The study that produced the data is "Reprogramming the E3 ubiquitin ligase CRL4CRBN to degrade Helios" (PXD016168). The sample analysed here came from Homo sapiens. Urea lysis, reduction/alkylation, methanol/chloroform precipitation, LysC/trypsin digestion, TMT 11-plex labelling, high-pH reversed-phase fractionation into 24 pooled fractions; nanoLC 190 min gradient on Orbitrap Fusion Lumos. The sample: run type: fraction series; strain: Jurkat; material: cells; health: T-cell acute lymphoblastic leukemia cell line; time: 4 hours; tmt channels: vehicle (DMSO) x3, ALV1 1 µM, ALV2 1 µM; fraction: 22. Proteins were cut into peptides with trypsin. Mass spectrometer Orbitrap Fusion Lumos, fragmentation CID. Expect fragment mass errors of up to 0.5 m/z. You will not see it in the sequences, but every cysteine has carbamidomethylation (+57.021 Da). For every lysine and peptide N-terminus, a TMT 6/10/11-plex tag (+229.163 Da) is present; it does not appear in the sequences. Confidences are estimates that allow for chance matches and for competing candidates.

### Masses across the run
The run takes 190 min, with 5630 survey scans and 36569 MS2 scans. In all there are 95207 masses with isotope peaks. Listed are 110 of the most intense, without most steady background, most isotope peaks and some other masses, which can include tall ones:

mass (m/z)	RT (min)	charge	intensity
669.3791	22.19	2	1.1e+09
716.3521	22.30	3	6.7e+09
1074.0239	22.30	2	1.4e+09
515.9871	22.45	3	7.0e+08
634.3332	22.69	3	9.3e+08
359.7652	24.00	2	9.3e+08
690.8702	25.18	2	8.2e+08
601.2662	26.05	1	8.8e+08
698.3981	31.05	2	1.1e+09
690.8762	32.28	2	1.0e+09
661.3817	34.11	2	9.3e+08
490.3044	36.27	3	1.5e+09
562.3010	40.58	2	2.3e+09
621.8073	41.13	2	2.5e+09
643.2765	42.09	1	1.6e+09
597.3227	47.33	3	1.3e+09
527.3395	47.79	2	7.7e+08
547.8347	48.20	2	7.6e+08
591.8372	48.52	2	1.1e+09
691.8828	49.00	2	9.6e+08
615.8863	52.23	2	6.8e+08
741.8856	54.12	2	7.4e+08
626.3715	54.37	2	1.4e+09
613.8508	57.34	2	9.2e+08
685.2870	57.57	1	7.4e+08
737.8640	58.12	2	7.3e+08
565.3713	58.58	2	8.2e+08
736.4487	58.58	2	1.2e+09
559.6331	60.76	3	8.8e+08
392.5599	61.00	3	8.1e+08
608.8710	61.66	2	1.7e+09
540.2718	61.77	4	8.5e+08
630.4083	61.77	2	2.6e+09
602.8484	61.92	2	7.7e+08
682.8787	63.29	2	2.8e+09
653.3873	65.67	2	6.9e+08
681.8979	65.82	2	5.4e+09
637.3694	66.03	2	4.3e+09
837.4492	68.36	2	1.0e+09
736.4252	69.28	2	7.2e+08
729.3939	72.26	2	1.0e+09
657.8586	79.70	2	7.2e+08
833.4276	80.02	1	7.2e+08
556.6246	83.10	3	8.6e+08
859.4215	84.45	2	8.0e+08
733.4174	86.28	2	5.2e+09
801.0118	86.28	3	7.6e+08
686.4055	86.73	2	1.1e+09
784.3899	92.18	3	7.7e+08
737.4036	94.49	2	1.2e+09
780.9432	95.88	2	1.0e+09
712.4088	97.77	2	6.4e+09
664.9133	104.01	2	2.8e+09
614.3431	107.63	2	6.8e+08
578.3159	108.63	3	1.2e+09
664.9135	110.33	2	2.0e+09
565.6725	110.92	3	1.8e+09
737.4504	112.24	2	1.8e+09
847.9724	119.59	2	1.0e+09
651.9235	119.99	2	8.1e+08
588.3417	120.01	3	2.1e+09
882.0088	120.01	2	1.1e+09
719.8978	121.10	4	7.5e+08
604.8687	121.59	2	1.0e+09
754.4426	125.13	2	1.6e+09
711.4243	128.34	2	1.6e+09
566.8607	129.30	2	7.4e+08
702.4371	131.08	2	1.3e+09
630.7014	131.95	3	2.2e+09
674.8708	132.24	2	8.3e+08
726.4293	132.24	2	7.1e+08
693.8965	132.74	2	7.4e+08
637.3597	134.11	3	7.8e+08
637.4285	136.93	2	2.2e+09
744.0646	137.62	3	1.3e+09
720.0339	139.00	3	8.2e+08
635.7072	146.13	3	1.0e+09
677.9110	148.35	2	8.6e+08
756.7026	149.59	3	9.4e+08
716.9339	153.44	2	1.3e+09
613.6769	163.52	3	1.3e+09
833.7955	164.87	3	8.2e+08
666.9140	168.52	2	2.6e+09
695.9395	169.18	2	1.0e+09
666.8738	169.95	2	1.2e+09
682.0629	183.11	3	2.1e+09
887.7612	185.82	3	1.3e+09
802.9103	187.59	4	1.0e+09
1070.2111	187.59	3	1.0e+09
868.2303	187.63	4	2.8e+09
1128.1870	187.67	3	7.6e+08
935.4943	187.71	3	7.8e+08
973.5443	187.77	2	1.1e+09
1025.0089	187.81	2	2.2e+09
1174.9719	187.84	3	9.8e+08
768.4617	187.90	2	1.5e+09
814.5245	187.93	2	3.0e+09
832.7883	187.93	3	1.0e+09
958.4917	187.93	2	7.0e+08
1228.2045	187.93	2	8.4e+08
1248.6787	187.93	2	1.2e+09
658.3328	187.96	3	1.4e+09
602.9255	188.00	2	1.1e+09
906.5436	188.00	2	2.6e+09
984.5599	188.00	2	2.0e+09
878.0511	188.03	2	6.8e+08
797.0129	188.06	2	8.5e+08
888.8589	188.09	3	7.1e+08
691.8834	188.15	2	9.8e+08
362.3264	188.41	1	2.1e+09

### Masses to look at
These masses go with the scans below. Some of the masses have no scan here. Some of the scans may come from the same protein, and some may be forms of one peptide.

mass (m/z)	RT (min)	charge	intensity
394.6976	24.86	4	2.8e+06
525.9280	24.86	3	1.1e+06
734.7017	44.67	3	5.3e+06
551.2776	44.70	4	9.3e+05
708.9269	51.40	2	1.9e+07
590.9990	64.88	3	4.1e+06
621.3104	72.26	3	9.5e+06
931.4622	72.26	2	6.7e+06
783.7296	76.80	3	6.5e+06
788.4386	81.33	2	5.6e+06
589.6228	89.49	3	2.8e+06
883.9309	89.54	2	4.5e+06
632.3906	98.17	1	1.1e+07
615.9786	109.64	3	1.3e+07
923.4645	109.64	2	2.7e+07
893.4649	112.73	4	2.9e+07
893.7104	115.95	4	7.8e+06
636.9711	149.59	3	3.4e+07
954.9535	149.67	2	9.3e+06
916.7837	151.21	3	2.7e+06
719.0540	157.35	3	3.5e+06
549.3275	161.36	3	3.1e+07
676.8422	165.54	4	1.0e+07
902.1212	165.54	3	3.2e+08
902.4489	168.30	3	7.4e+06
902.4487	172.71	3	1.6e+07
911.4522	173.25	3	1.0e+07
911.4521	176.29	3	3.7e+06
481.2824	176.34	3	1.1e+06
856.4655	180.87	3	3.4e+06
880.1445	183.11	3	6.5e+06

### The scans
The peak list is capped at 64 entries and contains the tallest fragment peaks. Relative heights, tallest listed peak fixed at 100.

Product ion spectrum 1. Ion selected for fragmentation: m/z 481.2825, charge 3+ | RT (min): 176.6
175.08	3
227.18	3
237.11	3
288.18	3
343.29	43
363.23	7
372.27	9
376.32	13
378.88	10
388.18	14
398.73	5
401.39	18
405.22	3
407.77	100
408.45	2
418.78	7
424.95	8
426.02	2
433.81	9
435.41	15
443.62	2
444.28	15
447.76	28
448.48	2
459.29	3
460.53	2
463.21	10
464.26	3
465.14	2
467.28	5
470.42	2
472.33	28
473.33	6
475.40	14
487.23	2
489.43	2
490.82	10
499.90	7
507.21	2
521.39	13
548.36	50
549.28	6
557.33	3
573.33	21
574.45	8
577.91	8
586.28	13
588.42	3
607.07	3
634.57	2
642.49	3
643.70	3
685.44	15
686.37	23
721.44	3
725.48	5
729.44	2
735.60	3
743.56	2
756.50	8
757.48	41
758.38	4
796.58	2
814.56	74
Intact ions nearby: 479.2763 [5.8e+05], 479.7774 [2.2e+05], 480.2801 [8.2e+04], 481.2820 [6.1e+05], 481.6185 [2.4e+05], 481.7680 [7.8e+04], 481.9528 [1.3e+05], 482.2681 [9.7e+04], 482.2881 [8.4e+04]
Explained peaks: 175.08: y1; 288.18: y2; 401.39: y3; 548.36: y4; 685.44: y5; 343.29: y5²⁺; 756.50: y6; 378.88: y6²⁺; 435.41: y7²⁺; 499.90: y8²⁺; 557.33: y9²⁺; 372.27: y9³⁺; 444.28: b2; 573.33: b3; 686.37: b4; 757.48: b5; 447.76: b6²⁺; 521.39: b7²⁺; 577.91: b8²⁺; 634.57: b9²⁺; 490.82: y8-H2O²⁺; 475.40: p-H2O³⁺; 549.28: y4+i; 574.45: b3+i; 758.38: b5+i
Ranked matches:
1. VDELAHFLLR: secure, 99%
Protein: Melanoma-associated antigen 4 (MAGEA4, P43358)

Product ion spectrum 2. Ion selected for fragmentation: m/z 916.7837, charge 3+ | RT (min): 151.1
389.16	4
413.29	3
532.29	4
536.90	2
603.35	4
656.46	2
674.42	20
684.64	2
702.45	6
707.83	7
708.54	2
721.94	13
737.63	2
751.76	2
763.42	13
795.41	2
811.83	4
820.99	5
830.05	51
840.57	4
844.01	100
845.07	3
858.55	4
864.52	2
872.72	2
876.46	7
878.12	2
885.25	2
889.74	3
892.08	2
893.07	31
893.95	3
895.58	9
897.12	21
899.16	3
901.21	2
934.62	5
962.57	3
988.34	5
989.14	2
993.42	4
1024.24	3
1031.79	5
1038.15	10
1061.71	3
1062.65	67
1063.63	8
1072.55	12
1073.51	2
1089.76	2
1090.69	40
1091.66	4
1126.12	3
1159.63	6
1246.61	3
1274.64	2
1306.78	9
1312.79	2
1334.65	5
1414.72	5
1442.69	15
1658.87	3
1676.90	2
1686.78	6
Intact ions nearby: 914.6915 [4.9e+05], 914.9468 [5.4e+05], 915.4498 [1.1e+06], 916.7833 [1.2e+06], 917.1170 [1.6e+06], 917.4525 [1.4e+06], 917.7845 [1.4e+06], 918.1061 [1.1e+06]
Explained peaks: 532.29: y5; 603.35: y6; 763.42: y7; 876.46: y8; 1072.55: y10; 1274.64: y12; 1442.69: y14; 721.94: y14²⁺; 1686.78: y16; 844.01: y16²⁺; 1038.15: y19²⁺; 674.42: b4; 934.62: b6; 1062.65: b7; 1306.78: b9; 1676.90: b13; 1658.87: b13-H2O; 830.05: b13-H2O²⁺; 1063.63: b7+i
Ranked matches:
1. VMTIPYQPM(ox)PAS(fo)SPVICAGGQDR: uncertain, 60%
2. VMTIPYQPM(ox)PASS(fo)PVICAGGQDR: outside chance, 20%
The peaks do not settle the modification site.
Protein: Poly(rC)-binding protein 1 (PCBP1, Q15365), if the peptide is right

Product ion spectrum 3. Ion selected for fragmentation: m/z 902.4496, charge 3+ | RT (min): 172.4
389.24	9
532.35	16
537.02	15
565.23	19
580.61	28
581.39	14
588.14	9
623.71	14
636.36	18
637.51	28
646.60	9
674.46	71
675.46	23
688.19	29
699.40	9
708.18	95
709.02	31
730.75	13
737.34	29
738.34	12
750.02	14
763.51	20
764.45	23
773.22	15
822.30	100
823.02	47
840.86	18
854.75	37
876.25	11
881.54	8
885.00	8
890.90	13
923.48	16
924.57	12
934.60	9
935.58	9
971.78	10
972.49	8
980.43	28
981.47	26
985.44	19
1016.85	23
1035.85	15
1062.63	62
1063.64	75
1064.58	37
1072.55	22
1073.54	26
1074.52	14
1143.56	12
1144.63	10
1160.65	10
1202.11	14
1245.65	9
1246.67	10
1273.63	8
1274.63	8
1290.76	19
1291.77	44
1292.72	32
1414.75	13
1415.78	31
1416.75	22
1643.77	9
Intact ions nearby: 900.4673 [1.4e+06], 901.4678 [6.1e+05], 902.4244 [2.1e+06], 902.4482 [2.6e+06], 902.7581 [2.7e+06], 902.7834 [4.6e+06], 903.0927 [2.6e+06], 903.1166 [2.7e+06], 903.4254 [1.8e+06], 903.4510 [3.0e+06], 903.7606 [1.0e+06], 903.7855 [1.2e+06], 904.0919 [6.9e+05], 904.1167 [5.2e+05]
Explained peaks: 532.35: y5; 763.51: y7; 1072.55: y10; 537.02: y10²⁺; 580.61: y11²⁺; 1246.67: y12; 623.71: y12²⁺; 1414.75: y14; 708.18: y14²⁺; 822.30: y16²⁺; 1016.85: y19²⁺; 674.46: b4; 934.60: b6; 1063.64: b7; 1160.65: b8; 1291.77: b9; 730.75: b11²⁺; 1143.56: b8-NH3; 1273.63: b9-H2O; 1274.63: b9-NH3; 675.46: b4+i; 1064.58: b7+i; 1292.72: b9+i
Ranked matches:
1. VMTIPYQ(deam)PMPASSPVICAGGQDR: favoured, 70%
Protein: Poly(rC)-binding protein 1 (PCBP1, Q15365), if the peptide is right

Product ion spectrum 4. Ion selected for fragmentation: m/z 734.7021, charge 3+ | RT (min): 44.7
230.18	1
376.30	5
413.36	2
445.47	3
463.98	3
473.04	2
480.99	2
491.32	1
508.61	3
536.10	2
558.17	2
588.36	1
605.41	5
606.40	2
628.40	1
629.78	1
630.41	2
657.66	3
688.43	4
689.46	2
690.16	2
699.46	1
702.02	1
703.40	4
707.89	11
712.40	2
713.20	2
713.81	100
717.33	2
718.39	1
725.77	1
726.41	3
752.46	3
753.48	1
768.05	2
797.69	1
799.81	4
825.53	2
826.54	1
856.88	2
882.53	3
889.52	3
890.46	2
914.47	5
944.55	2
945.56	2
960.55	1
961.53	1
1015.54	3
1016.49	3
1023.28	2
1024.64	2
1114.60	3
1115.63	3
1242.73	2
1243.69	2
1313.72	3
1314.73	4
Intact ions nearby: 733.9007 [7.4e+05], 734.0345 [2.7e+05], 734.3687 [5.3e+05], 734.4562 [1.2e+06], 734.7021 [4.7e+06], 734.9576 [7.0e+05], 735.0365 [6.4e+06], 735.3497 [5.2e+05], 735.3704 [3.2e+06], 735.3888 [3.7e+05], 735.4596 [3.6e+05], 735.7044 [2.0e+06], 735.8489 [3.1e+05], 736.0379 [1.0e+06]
Explained peaks: 376.30: y1; 605.41: y3; 752.46: y4; 889.52: y5; 445.47: y5²⁺; 480.99: y6²⁺; 1015.54: b7; 1114.60: b8; 1313.72: b10; 606.40: y3+i; 753.48: y4+i; 890.46: y5+i
Ranked matches:
1. SFYSTEAVQAHM(ox)NDK: secure, 99%
Protein: Cytoplasmic 60S subunit biogenesis factor ZNF622 (ZNF622, Q969S3)

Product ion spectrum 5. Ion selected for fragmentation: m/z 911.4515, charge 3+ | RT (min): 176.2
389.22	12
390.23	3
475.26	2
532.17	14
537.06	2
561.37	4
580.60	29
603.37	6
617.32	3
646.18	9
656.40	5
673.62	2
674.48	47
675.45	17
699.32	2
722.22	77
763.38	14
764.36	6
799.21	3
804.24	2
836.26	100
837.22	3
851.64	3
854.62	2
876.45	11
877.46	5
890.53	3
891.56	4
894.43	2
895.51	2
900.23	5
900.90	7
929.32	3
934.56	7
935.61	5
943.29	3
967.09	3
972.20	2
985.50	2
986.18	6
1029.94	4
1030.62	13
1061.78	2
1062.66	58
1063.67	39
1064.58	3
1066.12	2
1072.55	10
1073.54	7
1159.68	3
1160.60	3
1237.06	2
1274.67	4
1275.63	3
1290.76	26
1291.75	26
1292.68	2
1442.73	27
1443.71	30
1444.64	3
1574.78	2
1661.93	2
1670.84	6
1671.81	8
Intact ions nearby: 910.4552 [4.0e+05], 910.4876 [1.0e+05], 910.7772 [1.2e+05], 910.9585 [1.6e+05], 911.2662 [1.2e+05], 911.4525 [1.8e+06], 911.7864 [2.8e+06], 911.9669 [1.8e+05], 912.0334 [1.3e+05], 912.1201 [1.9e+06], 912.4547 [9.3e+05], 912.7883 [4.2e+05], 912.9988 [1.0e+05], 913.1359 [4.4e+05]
Explained peaks: 475.26: y4; 532.17: y5; 603.37: y6; 763.38: y7; 876.45: y8; 1072.55: y10; 1274.67: y12; 1442.73: y14; 722.22: y14²⁺; 1670.84: y16; 836.26: y16²⁺; 900.23: y17²⁺; 1029.94: y19²⁺; 561.37: b3; 674.48: b4; 934.56: b6; 1062.66: b7; 1159.68: b8; 580.60: b8²⁺; 1290.76: b9; 646.18: b9²⁺; 656.40: b4-H2O; 675.45: b4+i; 764.36: y7+i; 877.46: y8+i; 935.61: b6+i; 1063.67: b7+i; 1073.54: y10+i; 1160.60: b8+i; 1275.63: y12+i; 1291.75: b9+i; 1443.71: y14+i; 1671.81: y16+i
Ranked matches:
1. VMTIPYQPMPASS(fo)PVICAGGQDR: uncertain, 50%
2. VMTIPYQPMPAS(fo)SPVICAGGQDR: uncertain, 40%
The peaks do not settle the modification site.
Protein: Poly(rC)-binding protein 1 (PCBP1, Q15365)

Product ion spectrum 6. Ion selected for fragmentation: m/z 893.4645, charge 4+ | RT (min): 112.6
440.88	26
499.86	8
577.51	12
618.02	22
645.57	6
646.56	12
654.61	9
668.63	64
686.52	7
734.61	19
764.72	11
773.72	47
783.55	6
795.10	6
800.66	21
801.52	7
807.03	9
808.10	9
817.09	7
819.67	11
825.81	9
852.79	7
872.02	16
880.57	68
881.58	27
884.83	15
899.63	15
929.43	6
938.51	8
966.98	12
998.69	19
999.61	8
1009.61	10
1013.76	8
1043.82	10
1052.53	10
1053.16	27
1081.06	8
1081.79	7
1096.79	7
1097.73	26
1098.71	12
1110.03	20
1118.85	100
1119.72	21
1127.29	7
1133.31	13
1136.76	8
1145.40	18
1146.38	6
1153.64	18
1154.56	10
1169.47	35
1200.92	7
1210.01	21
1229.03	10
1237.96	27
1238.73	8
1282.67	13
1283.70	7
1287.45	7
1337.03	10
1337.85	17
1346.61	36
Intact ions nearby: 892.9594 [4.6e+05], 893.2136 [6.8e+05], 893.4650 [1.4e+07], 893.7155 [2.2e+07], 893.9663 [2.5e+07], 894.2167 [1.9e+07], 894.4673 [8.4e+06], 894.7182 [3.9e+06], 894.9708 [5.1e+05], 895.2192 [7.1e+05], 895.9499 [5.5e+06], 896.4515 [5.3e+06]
Explained peaks: 783.55: y7; 880.57: y8; 440.88: y8²⁺; 1009.61: y9; 1096.79: y10; 1153.64: y11; 577.51: y11²⁺; 1282.67: y12; 734.61: y14²⁺; 1013.76: y20²⁺; 1118.85: y22²⁺; 1169.47: y23²⁺; 1287.45: y25²⁺; 686.52: b4; 800.66: b6; 899.63: b7; 998.69: b8; 499.86: b8²⁺; 1097.73: b9; 618.02: b10²⁺; 668.63: b11²⁺; 773.72: b13²⁺; 817.09: b14²⁺; 1052.53: b19²⁺; 1145.40: b21²⁺; 1210.01: b22²⁺; 1346.61: b25²⁺; 1133.31: b32³⁺; 1043.82: b19-H2O²⁺; 1200.92: b22-H2O²⁺; 1237.96: y24²⁺ or b23²⁺; 801.52: b6+i; 999.61: b8+i; 1098.71: b9+i; 1154.56: y11+i; 1283.70: y12+i
Ranked matches:
1. TEIIGGVVVHTPISQNGGDGQEGSEPGSHTILR: secure, 99%
Protein: Pleckstrin homology domain-containing family A member 2 (PLEKHA2, Q9HB19)

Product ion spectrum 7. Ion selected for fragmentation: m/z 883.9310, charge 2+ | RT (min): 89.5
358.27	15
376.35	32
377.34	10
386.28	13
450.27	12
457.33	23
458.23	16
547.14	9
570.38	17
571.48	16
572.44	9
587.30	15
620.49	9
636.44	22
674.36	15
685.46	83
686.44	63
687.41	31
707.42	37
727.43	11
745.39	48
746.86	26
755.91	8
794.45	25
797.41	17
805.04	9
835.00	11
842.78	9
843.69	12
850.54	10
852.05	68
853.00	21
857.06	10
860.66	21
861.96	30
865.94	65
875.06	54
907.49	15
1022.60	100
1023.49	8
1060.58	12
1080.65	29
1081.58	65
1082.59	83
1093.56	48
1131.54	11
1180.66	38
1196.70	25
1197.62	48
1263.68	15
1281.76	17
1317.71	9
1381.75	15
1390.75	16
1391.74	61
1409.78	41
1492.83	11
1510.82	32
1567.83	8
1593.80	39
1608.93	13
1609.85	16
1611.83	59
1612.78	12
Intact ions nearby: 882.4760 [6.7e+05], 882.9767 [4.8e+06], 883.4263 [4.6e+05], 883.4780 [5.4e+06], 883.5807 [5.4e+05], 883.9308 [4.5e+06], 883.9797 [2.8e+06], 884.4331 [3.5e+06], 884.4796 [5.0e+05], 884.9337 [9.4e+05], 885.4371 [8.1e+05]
Explained peaks: 358.27: y3; 587.30: y5; 674.36: y6; 745.39: y7; 1060.58: y10; 1131.54: y11; 1317.71: y12; 450.27: b2; 636.44: b3; 707.42: b4; 794.45: b5; 907.49: b6; 1022.60: b7; 1093.56: b8; 1180.66: b9; 1281.76: b10; 1409.78: b11; 1510.82: b12; 1611.83: b13; 570.38: y5-NH3; 727.43: y7-H2O; 1263.68: b10-H2O; 1391.74: b11-H2O; 1492.83: b12-H2O; 1593.80: b13-H2O; 1381.75: a11; 875.06: p-H2O²⁺; 1023.49: b7+i; 1612.78: b13+i
Ranked matches:
1. GYWASLDASTQTTH: secure, 99%
Protein: Poly(rC)-binding protein 1 (PCBP1, Q15365)

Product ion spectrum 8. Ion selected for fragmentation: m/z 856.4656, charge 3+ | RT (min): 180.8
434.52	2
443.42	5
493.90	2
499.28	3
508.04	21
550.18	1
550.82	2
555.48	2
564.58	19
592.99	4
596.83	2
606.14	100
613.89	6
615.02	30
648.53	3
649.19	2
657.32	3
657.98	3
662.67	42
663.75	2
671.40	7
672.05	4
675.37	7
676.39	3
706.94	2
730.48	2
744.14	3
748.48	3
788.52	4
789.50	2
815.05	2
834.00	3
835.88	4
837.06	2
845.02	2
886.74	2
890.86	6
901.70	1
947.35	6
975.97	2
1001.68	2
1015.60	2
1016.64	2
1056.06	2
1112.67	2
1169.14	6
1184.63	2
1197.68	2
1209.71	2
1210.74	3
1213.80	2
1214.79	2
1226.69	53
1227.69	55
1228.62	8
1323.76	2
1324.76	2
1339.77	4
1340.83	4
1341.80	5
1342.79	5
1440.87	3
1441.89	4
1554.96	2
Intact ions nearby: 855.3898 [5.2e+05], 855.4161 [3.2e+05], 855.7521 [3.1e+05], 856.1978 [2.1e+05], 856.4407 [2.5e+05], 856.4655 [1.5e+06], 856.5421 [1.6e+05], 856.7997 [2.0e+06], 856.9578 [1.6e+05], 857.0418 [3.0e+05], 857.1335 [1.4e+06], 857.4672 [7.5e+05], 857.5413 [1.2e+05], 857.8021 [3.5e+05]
Explained peaks: 675.37: y6; 788.52: y7; 1015.60: y9; 1226.69: y11; 613.89: y11²⁺; 1339.77: y12; 1440.87: y13; 748.48: b5; 443.42: b6²⁺; 508.04: b7²⁺; 564.58: b8²⁺; 615.02: b9²⁺; 1341.80: b10; 671.40: b10²⁺; 834.00: b13²⁺; 657.32: y6-H2O; 1210.74: b9-H2O; 1324.76: b10-NH3; 662.67: b10-H2O²⁺; 676.39: y6+i; 789.50: y7+i; 1340.83: y12+i; 1342.79: b10+i
Ranked matches:
1. STQTTHELTIPNNLIGCIIGR: secure, 99%
Protein: Poly(rC)-binding protein 1 (PCBP1, Q15365)

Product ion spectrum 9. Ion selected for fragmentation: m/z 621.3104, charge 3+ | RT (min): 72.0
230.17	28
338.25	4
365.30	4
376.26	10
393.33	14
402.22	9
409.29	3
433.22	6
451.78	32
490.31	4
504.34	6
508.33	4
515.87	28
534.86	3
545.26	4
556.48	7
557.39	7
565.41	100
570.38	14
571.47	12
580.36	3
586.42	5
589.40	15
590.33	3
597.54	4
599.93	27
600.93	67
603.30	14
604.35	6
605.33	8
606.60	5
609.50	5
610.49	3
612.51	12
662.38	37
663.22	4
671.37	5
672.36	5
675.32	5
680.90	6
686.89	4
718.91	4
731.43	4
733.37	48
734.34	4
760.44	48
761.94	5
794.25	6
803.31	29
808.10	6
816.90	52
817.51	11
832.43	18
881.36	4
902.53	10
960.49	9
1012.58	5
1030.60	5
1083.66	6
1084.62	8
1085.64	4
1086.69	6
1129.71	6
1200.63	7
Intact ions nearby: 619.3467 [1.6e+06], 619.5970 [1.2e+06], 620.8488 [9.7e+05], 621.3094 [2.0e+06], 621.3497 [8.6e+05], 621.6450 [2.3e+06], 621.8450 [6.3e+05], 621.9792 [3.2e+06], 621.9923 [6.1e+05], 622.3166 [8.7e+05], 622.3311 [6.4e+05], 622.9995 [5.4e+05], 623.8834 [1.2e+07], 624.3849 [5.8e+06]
Explained peaks: 230.17: y2; 490.31: y4; 605.33: y5; 662.38: y6; 733.37: y7; 832.43: y8; 960.49: y9; 675.32: b5; 803.31: b6; 402.22: b6²⁺; 902.53: b7; 451.78: b7²⁺; 1030.60: b8; 515.87: b8²⁺; 1129.71: b9; 565.41: b9²⁺; 1200.63: b10; 600.93: b10²⁺; 686.89: b12²⁺; 760.44: b13²⁺; 816.90: b14²⁺; 586.42: b4-H2O; 1012.58: b8-H2O; 556.48: b9-H2O²⁺; 663.22: y6+i; 734.34: y7+i
Ranked matches:
1. ESTGAQVQVAGDM(ox)LPN: secure, 99%
Protein: Poly(rC)-binding protein 1 (PCBP1, Q15365) (or a close relative)

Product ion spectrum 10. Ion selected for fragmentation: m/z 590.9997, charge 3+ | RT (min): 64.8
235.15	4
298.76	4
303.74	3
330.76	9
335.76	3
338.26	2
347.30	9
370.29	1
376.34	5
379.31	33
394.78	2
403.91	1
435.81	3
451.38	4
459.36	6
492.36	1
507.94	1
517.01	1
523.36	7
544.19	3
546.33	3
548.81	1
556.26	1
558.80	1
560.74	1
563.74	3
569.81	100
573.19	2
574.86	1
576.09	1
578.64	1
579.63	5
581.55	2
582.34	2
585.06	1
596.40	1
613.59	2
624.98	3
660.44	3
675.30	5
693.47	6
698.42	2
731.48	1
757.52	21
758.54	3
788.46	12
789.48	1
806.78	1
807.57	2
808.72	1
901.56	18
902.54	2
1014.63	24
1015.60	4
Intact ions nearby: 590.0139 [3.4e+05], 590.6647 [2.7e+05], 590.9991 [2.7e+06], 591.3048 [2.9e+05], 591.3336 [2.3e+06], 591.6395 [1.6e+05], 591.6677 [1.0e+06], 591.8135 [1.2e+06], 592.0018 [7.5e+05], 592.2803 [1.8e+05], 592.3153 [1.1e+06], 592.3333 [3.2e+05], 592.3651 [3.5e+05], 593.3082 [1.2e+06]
Explained peaks: 376.34: y1; 523.36: y2; 660.44: y3; 330.76: y3²⁺; 757.52: y4; 379.31: y4²⁺; 435.81: y5²⁺; 546.33: b3; 675.30: b4; 788.46: b5; 394.78: b5²⁺; 901.56: b6; 451.38: b6²⁺; 1014.63: b7; 624.98: b9²⁺; 758.54: y4+i; 789.48: b5+i; 902.54: b6+i; 1015.60: b7+i
Ranked matches:
1. SNDELLLPHM(ox)K: secure, 99%
Protein: Glutamine and serine-rich protein 1 (QSER1, Q2KHR3)

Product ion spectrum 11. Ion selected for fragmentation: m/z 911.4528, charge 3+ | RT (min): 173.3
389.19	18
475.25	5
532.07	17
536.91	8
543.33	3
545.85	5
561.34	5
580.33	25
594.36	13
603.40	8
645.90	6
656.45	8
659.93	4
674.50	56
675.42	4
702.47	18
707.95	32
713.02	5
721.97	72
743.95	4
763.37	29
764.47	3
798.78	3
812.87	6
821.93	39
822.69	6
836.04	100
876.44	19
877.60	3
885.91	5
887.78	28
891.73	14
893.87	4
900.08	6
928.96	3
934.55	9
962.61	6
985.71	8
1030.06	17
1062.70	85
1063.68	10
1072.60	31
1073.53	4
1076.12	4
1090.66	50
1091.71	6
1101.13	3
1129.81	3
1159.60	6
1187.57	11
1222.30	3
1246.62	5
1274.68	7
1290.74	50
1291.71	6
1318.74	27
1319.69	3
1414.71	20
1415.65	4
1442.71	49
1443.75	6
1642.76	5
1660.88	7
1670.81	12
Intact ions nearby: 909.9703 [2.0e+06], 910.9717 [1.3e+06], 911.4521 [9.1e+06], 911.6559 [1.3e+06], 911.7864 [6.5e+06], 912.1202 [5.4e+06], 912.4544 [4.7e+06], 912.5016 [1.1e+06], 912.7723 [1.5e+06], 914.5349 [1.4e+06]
Explained peaks: no assignments
Ranked matches: no confident match

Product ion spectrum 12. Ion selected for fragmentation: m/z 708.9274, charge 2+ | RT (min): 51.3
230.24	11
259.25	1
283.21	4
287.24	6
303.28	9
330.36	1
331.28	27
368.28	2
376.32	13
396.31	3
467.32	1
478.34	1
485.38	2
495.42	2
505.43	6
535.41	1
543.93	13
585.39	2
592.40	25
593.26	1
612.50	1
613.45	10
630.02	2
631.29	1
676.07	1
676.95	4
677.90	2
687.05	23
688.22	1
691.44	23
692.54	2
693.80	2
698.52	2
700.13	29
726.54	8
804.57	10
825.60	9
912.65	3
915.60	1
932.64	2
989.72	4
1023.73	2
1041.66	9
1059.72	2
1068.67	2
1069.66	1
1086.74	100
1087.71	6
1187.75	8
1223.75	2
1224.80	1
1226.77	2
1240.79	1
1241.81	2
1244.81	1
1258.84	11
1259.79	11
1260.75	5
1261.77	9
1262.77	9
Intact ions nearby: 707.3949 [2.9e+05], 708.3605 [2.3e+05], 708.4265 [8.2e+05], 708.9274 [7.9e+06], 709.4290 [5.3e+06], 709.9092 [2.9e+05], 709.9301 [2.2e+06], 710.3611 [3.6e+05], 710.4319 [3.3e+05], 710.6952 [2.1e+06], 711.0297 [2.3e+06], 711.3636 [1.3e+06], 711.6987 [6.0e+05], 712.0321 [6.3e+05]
Explained peaks: 376.32: y1; 505.43: y2; 592.40: y3; 691.44: y4; 804.57: y5; 932.64: y6; 989.72: y7; 495.42: y7²⁺; 1086.74: y8; 543.93: y8²⁺; 331.28: b1; 485.38: b3; 613.45: b4; 726.54: b5; 825.60: b6; 912.65: b7; 1041.66: b8; 303.28: a1; 700.13: p-H2O²⁺; 593.26: y3+i; 692.54: y4+i; 1087.71: y8+i
Ranked matches:
1. TPGQIVSEK: secure, 99%
Protein: Glutamyl-tRNA(Gln) amidotransferase subunit B, mitochondrial (GATB, O75879)

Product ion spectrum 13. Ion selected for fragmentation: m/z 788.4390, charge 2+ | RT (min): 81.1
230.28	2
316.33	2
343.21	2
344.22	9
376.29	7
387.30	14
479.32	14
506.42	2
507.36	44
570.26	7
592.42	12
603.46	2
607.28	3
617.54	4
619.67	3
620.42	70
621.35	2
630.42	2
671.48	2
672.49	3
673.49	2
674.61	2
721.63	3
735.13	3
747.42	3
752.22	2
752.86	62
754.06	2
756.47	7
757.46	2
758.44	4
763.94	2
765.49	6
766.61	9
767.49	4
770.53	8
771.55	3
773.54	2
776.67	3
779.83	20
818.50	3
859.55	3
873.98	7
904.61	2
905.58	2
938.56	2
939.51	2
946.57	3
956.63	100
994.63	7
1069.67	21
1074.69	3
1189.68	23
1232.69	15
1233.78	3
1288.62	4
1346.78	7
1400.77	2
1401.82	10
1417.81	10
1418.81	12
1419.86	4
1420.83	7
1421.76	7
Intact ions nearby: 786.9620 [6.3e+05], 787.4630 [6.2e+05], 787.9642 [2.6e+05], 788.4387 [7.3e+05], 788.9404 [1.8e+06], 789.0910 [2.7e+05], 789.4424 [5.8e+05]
Explained peaks: 387.30: y3; 630.42: y5; 758.44: y6; 859.55: y7; 956.63: y8; 1069.67: y9; 1232.69: y10; 344.22: b1; 507.36: b2; 620.42: b3; 818.50: b5; 946.57: b6; 1074.69: b7; 1189.68: b8; 1288.62: b9; 1401.82: b10; 938.56: y8-H2O; 603.46: b3-NH3; 316.33: a1; 479.32: a2; 592.42: a3; 779.83: p-H2O²⁺; 621.35: b3+i; 1233.78: y10+i
Ranked matches:
1. NYIPTQQDVLR: secure, 99%
Protein: Guanine nucleotide-binding protein G(i) subunit alpha-3 (GNAI3, P08754) (or a close relative)

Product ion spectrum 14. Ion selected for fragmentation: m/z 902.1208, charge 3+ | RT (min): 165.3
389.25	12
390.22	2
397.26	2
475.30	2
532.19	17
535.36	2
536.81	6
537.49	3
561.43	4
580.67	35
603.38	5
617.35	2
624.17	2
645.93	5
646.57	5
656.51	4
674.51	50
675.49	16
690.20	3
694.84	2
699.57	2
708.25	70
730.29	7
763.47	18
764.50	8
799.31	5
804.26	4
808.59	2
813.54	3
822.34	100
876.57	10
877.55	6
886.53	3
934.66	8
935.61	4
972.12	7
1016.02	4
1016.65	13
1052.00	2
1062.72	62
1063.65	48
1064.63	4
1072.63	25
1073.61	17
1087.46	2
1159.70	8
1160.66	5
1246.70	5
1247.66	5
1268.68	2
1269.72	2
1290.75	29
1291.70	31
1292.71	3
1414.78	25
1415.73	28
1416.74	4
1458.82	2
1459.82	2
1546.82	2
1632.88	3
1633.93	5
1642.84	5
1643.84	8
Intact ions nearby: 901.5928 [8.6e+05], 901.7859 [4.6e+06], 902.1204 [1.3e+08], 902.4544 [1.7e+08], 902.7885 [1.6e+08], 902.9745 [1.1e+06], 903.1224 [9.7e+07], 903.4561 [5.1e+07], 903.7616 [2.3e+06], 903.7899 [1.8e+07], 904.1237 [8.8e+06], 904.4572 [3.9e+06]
Explained peaks: 475.30: y4; 603.38: y6; 763.47: y7; 876.57: y8; 1072.63: y10; 536.81: y10²⁺; 580.67: y11²⁺; 1246.70: y12; 624.17: y12²⁺; 1414.78: y14; 708.25: y14²⁺; 1642.84: y16; 822.34: y16²⁺; 1016.02: y19²⁺; 561.43: b3; 674.51: b4; 934.66: b6; 1062.72: b7; 1290.75: b9; 1458.82: b11; 1632.88: b13; 656.51: b4-H2O; 532.19: b7²⁺ or y5; 675.49: b4+i; 764.50: y7+i; 877.55: y8+i; 935.61: b6+i; 1063.65: b7+i; 1073.61: y10+i; 1247.66: y12+i
Ranked matches:
1. VMTIPYQPMPASSPVICAGGQDR: secure, 99%
Protein: Poly(rC)-binding protein 1 (PCBP1, Q15365)

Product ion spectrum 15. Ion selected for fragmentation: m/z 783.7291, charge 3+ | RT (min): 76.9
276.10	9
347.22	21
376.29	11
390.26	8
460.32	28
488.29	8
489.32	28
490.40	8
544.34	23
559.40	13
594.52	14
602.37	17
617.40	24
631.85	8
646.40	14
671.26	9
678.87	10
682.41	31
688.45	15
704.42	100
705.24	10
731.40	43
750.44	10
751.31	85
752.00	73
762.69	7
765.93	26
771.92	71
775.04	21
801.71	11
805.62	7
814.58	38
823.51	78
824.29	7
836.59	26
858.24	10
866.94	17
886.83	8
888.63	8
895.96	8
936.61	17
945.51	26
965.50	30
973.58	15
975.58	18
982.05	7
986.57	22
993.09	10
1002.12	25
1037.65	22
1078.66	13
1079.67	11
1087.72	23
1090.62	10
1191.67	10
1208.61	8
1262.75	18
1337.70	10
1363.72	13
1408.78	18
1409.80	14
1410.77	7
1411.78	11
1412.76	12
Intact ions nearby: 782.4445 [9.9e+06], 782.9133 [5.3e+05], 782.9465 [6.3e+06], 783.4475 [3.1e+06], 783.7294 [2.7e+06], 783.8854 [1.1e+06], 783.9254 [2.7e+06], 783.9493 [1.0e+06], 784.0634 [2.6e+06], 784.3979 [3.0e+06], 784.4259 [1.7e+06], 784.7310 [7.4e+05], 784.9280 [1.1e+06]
Explained peaks: 276.10: y2; 347.22: y3; 460.32: y4; 559.40: y5; 688.45: y6; 888.63: y8; 975.58: y9; 1090.62: y10; 1262.75: y12; 631.85: y12²⁺; 1363.72: y13; 682.41: y13²⁺; 823.51: y16²⁺; 866.94: y17²⁺; 617.40: b4; 704.42: b5; 986.57: b8; 1087.72: b9; 731.40: b13²⁺; 895.96: b16²⁺; 945.51: b17²⁺; 1002.12: b18²⁺; 1037.65: b19²⁺; 814.58: y16-H2O²⁺; 678.87: b12-H2O²⁺; 936.61: b17-H2O²⁺; 993.09: b18-H2O²⁺; 488.29: y9²⁺ or a3; 765.93: b14-H2O²⁺ or y15-H2O²⁺; 775.04: y15²⁺ or b14²⁺; 705.24: b5+i
Ranked matches:
1. SQATSPGQTN(deam)GDSSLEVLATR: probable, 95%
Protein: PDZ and LIM domain protein 2 (PDLIM2, Q96JY6)

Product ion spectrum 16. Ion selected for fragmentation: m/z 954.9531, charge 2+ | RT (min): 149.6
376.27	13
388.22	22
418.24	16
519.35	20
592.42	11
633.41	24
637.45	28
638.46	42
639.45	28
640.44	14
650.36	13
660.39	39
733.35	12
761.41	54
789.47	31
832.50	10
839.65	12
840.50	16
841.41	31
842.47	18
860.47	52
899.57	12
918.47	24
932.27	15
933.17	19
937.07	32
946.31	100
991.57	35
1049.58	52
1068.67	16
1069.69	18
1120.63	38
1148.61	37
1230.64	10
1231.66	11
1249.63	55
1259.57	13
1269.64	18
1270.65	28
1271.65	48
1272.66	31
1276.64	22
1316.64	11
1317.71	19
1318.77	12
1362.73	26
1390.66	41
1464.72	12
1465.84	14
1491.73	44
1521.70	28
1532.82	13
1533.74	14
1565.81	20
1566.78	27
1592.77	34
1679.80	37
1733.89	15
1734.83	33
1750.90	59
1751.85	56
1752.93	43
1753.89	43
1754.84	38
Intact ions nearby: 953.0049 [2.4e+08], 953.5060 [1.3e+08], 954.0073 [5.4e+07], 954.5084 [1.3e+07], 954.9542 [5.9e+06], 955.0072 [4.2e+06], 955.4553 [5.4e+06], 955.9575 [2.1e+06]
Explained peaks: 418.24: y3; 660.39: y5; 789.47: y6; 918.47: y7; 1049.58: y8; 1148.61: y9; 1276.64: y10; 1390.66: y11; 1521.70: y12; 1592.77: y13; 388.22: b2; 519.35: b3; 633.41: b4; 761.41: b5; 860.47: b6; 991.57: b7; 1120.63: b8; 1249.63: b9; 1362.73: b10; 1491.73: b11; 1734.83: b13; 1259.57: y10-NH3; 1231.66: b9-H2O; 733.35: a5; 832.50: a6; 946.31: p-H2O²⁺
Ranked matches:
1. SAMNQVMEELENER: secure, 99%
Protein: F-BAR and double SH3 domains protein 2 (FCHSD2, O94868)

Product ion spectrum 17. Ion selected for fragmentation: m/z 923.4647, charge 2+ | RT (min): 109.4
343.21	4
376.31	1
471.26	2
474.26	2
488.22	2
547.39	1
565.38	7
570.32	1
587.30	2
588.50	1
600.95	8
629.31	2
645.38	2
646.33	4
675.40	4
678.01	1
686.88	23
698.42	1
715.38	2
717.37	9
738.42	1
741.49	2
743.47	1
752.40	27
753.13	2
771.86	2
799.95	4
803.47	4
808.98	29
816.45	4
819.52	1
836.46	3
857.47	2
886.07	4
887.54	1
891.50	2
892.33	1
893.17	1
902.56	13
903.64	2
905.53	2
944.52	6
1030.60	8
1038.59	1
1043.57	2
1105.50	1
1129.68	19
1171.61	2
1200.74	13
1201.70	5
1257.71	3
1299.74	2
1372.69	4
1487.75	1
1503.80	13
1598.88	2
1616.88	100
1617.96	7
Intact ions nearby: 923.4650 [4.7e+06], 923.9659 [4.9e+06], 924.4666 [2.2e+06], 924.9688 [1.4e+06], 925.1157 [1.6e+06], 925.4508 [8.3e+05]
Against scan 9, the neutral mass is about 15.99 Da lighter. The peaks in common include that scan's b5, b6, b7, b8, b9 and b10. Moved by the same mass: scan 9's y4 to 474.26, y6 to 646.33, y7 to 717.37, y8 to 816.45, y9 to 944.52.
Explained peaks: 343.21: y3; 474.26: y4; 646.33: y6; 717.37: y7; 816.45: y8; 944.52: y9; 1043.57: y10; 1171.61: y11; 547.39: b3; 675.40: b5; 803.47: b6; 902.56: b7; 1030.60: b8; 1129.68: b9; 1200.74: b10; 1257.71: b11; 1372.69: b12; 1503.80: b13; 1616.88: b14; 629.31: y6-NH3; 1598.88: b14-H2O; 903.64: b7+i; 1201.70: b10+i; 1617.96: b14+i
Ranked matches:
1. ESTGAQVQVAGDMLPN: secure, 99%
Protein: Poly(rC)-binding protein 1 (PCBP1, Q15365) (or a close relative)

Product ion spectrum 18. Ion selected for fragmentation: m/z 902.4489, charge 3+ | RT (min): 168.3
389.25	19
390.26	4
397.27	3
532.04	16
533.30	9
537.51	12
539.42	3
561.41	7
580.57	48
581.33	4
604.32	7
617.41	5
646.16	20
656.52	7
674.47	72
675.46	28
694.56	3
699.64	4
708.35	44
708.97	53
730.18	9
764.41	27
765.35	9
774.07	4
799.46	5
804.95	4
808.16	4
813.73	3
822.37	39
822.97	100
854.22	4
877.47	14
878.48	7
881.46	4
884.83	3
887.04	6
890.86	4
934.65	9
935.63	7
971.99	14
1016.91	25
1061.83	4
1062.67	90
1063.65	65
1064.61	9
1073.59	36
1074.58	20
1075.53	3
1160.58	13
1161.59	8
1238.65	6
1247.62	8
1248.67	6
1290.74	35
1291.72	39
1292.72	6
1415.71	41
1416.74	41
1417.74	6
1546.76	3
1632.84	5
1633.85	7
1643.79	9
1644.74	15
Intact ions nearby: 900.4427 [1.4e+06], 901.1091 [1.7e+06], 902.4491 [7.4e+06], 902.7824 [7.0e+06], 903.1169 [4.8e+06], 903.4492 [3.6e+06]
Compared with scan 14, this peptide measures about 0.98 Da heavier. Shared peaks include that scan's b3, b4, b6, b7, b9, b13, y14²⁺ and y16²⁺.
Explained peaks: 533.30: y5; 604.32: y6; 764.41: y7; 877.47: y8; 1073.59: y10; 537.51: y10²⁺; 1160.58: y11; 1247.62: y12; 1415.71: y14; 708.35: y14²⁺; 1546.76: y15; 1643.79: y16; 822.37: y16²⁺; 1016.91: y19²⁺; 561.41: b3; 674.47: b4; 934.65: b6; 1062.67: b7; 532.04: b7²⁺; 1290.74: b9; 646.16: b9²⁺; 730.18: b11²⁺; 1632.84: b13; 971.99: b16²⁺; 656.52: b4-H2O; 808.16: b13-H2O²⁺; 580.57: b8²⁺ or y11²⁺; 675.46: b4+i; 765.35: y7+i; 878.48: y8+i; 935.63: b6+i; 1063.65: b7+i; 1074.58: y10+i; 1161.59: y11+i; 1248.67: y12+i; 1416.74: y14+i
Ranked matches:
1. VMTIPYQPMPASSPVICAGGQ(deam)DR: probable, 90%
Protein: Poly(rC)-binding protein 1 (PCBP1, Q15365)

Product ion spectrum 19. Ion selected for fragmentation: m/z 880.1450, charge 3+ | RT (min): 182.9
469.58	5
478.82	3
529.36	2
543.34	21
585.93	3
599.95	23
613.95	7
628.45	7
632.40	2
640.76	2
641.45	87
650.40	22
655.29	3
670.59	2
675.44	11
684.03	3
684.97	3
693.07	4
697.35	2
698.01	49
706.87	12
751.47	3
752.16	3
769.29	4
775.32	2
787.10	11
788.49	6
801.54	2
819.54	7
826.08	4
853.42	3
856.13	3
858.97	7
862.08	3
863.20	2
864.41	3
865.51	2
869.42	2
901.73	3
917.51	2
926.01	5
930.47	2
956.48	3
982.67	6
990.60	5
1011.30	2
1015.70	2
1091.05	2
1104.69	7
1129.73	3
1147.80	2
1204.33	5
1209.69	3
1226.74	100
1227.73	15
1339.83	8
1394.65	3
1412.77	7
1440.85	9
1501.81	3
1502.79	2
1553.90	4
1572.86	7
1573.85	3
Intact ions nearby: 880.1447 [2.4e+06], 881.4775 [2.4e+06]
Relative to scan 8, the neutral mass is about 71.04 Da heavier. The peaks in common include scan 8's y6, y7, y9, y11, y11²⁺, y12 and y13. Moved by the same mass, divided by the ion's charge: scan 8's b5 to 819.54 (b6 here), b6²⁺ to 478.82 (b7²⁺ here), b7²⁺ to 543.34 (b8²⁺ here), b8²⁺ to 599.95 (b9²⁺ here), b9²⁺ to 650.40 (b10²⁺ here).
Explained peaks: 675.44: y6; 788.49: y7; 1015.70: y9; 1129.73: y10; 1226.74: y11; 613.95: y11²⁺; 1339.83: y12; 670.59: y12²⁺; 1440.85: y13; 1553.90: y14; 641.45: y17³⁺; 819.54: b6; 956.48: b7; 478.82: b7²⁺; 543.34: b8²⁺; 599.95: b9²⁺; 650.40: b10²⁺; 1412.77: b11; 706.87: b11²⁺; 926.01: b15²⁺; 982.67: b16²⁺; 1204.33: b20²⁺; 1209.69: y11-NH3; 801.54: b6-H2O; 698.01: b11-H2O²⁺; 1227.73: y11+i
Ranked matches:
1. ASTQTTHELTIPNNLIGCIIGR: secure, 99%
Protein: Poly(rC)-binding protein 1 (PCBP1, Q15365)

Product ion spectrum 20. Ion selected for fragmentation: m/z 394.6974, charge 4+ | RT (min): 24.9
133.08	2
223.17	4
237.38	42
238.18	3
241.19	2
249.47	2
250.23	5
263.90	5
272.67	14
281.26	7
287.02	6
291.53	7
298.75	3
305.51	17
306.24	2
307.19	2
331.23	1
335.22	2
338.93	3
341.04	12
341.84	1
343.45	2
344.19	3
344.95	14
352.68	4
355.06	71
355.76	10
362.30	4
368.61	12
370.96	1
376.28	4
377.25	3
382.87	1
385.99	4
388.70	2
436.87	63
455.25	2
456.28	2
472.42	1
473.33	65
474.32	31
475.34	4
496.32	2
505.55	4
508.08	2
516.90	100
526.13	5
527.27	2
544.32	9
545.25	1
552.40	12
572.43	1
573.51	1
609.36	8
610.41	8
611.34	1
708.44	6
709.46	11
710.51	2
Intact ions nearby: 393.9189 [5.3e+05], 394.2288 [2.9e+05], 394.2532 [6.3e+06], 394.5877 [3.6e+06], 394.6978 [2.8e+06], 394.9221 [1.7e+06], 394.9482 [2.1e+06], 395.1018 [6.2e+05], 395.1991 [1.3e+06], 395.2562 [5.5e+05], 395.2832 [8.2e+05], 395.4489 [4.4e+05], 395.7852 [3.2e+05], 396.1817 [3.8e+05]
Explained peaks: 709.46: y5; 355.06: y5²⁺; 436.87: y6²⁺; 516.90: y7²⁺; 552.40: y8²⁺; 368.61: y8³⁺; 473.33: b2; 544.32: b3; 272.67: b3²⁺; 455.25: b2-H2O; 237.38: y5³⁺ or b2²⁺; 344.95: y7³⁺ or b1; 545.25: b3+i; 710.51: y5+i
Ranked matches:
1. DQACYIFHHR: secure, 99%
Protein: Large ribosomal subunit protein mL37 (MRPL37, Q9BZE1)

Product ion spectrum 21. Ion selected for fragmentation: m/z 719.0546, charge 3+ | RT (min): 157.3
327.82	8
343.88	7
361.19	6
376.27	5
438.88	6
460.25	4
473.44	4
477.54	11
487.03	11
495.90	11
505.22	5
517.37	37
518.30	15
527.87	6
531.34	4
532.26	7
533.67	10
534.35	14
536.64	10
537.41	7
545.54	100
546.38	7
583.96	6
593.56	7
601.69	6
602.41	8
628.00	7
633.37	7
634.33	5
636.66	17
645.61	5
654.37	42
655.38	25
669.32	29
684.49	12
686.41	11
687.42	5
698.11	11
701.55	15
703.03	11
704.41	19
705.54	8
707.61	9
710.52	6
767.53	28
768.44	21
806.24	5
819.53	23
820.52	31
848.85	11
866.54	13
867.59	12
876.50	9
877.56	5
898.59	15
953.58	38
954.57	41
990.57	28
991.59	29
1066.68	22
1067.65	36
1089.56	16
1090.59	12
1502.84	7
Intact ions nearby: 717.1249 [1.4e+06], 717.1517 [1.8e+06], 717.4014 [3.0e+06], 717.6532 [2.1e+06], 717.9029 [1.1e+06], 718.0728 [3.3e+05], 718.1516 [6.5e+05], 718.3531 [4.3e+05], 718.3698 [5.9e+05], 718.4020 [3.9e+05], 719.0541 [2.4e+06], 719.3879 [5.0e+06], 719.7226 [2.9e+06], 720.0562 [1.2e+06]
Explained peaks: 361.19: y2; 460.25: y3; 517.37: y4; 654.37: y5; 327.82: y5²⁺; 767.53: y6; 866.54: y7; 953.58: y8; 477.54: y8²⁺; 1066.68: y9; 533.67: y9²⁺; 669.32: y12²⁺; 532.26: b4; 633.37: b5; 704.41: b6; 819.53: b7; 876.50: b8; 990.57: b9; 495.90: b9²⁺; 1089.56: b10; 545.54: b10²⁺; 645.61: b12²⁺; 848.85: b16²⁺; 487.03: b9-H2O²⁺; 636.66: b12-H2O²⁺; 518.30: y4+i; 705.54: b6+i; 877.56: b8+i; 1090.59: b10+i
Ranked matches:
1. AGSSTADGNVLSVLHGVWR: secure, 99%
Protein: Mitochondrial S-adenosylmethionine carrier protein (SLC25A26, Q70HW3)

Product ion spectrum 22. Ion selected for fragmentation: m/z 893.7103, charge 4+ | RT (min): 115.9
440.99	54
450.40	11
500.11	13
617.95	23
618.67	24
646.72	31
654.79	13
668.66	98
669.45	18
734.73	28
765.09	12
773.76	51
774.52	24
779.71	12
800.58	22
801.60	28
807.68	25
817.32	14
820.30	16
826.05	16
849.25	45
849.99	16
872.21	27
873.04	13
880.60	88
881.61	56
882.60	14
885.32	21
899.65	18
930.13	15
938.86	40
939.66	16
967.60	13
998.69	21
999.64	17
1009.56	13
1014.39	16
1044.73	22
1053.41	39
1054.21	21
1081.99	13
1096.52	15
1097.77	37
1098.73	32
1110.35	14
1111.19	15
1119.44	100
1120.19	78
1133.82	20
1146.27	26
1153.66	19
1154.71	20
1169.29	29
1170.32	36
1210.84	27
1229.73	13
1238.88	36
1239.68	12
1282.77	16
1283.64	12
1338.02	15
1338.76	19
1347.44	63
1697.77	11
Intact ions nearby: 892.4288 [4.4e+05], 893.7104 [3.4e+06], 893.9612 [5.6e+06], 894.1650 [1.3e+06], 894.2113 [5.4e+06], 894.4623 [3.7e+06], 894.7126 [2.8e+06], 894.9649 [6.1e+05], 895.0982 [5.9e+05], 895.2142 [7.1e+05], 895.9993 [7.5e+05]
Compared with scan 6, this peptide measures about 0.98 Da heavier. The peaks in common include scan 6's b13²⁺, b14²⁺, y8, y8²⁺, y9, y10, y11 and y12.
Explained peaks: 880.60: y8; 440.99: y8²⁺; 1009.56: y9; 1096.52: y10; 1153.66: y11; 1282.77: y12; 820.30: y16²⁺; 849.25: y17²⁺; 1014.39: y20²⁺; 1119.44: y22²⁺; 826.05: y24³⁺; 800.58: b6; 899.65: b7; 998.69: b8; 1097.77: b9; 617.95: b10²⁺; 668.66: b11²⁺; 773.76: b13²⁺; 817.32: b14²⁺; 938.86: b16²⁺; 1053.41: b19²⁺; 1081.99: b20²⁺; 1238.88: b23²⁺; 881.61: y8+i; 1098.73: b9+i; 1283.64: y12+i
Ranked matches:
1. TEIIGGVVVHTPISQN(deam)GGDGQEGSEPGSHTILR: uncertain, 55%
2. TEIIGGVVVHTPISQ(deam)NGGDGQEGSEPGSHTILR: outside chance, 15%
The peaks do not settle the modification site.
Protein: Pleckstrin homology domain-containing family A member 2 (PLEKHA2, Q9HB19), if the peptide is right

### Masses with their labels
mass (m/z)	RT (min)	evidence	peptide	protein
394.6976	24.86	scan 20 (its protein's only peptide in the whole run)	DQACYIFHHR	MRPL37 (rests on one peptide)
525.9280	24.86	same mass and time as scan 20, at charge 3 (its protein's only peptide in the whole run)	DQACYIFHHR	MRPL37 (rests on one peptide)
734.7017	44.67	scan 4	SFYSTEAVQAHM(ox)NDK	ZNF622
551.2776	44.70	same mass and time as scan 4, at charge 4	SFYSTEAVQAHM(ox)NDK	ZNF622
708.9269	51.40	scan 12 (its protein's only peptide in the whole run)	TPGQIVSEK	GATB (rests on one peptide)
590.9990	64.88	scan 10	SNDELLLPHM(ox)K	QSER1
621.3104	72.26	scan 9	ESTGAQVQVAGDM(ox)LPN	PCBP1 (or a close relative)
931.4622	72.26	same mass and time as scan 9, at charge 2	ESTGAQVQVAGDM(ox)LPN	PCBP1 (or a close relative)
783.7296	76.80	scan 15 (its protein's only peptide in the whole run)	SQATSPGQTN(deam)GDSSLEVLATR	PDLIM2 (rests on one peptide)
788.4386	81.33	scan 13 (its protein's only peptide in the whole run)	NYIPTQQDVLR	GNAI3 (or a close relative) (rests on one peptide)
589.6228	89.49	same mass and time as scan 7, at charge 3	GYWASLDASTQTTH	PCBP1
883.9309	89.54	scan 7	GYWASLDASTQTTH	PCBP1
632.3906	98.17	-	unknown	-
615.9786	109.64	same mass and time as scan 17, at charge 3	ESTGAQVQVAGDMLPN	PCBP1 (or a close relative)
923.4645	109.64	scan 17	ESTGAQVQVAGDMLPN	PCBP1 (or a close relative)
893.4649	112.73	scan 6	TEIIGGVVVHTPISQNGGDGQEGSEPGSHTILR	PLEKHA2
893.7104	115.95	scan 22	TEIIGGVVVHTPISQN(deam)GGDGQEGSEPGSHTILR (uncertain)	PLEKHA2, if the peptide is right
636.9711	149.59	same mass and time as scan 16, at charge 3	SAMNQVMEELENER	FCHSD2
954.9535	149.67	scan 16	SAMNQVMEELENER	FCHSD2
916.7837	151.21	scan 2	VMTIPYQPM(ox)PAS(fo)SPVICAGGQDR (uncertain)	PCBP1, if the peptide is right
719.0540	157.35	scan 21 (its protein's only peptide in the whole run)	AGSSTADGNVLSVLHGVWR	SLC25A26 (rests on one peptide)
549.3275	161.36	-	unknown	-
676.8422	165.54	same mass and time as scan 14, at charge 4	VMTIPYQPMPASSPVICAGGQDR	PCBP1
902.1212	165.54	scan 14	VMTIPYQPMPASSPVICAGGQDR	PCBP1
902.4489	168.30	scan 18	VMTIPYQPMPASSPVICAGGQ(deam)DR	PCBP1
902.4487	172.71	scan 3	VMTIPYQ(deam)PMPASSPVICAGGQDR (uncertain)	PCBP1, if the peptide is right
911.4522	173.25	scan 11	unknown	-
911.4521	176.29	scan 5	VMTIPYQPMPASS(fo)PVICAGGQDR (site uncertain)	PCBP1
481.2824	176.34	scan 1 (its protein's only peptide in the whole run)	VDELAHFLLR	MAGEA4 (rests on one peptide)
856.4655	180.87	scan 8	STQTTHELTIPNNLIGCIIGR	PCBP1
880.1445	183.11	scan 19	ASTQTTHELTIPNNLIGCIIGR	PCBP1

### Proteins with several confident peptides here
- Scans 5, 7, 8, 9, 14, 17, 18 and 19: 5 peptides of Poly(rC)-binding protein 1 (PCBP1, Q15365). These scans cover residues 125-140, 178-200 and 269-297 of its 356 residues. 1 of the peptides could also come from a close relative. Scans 2 and 3 may belong here too.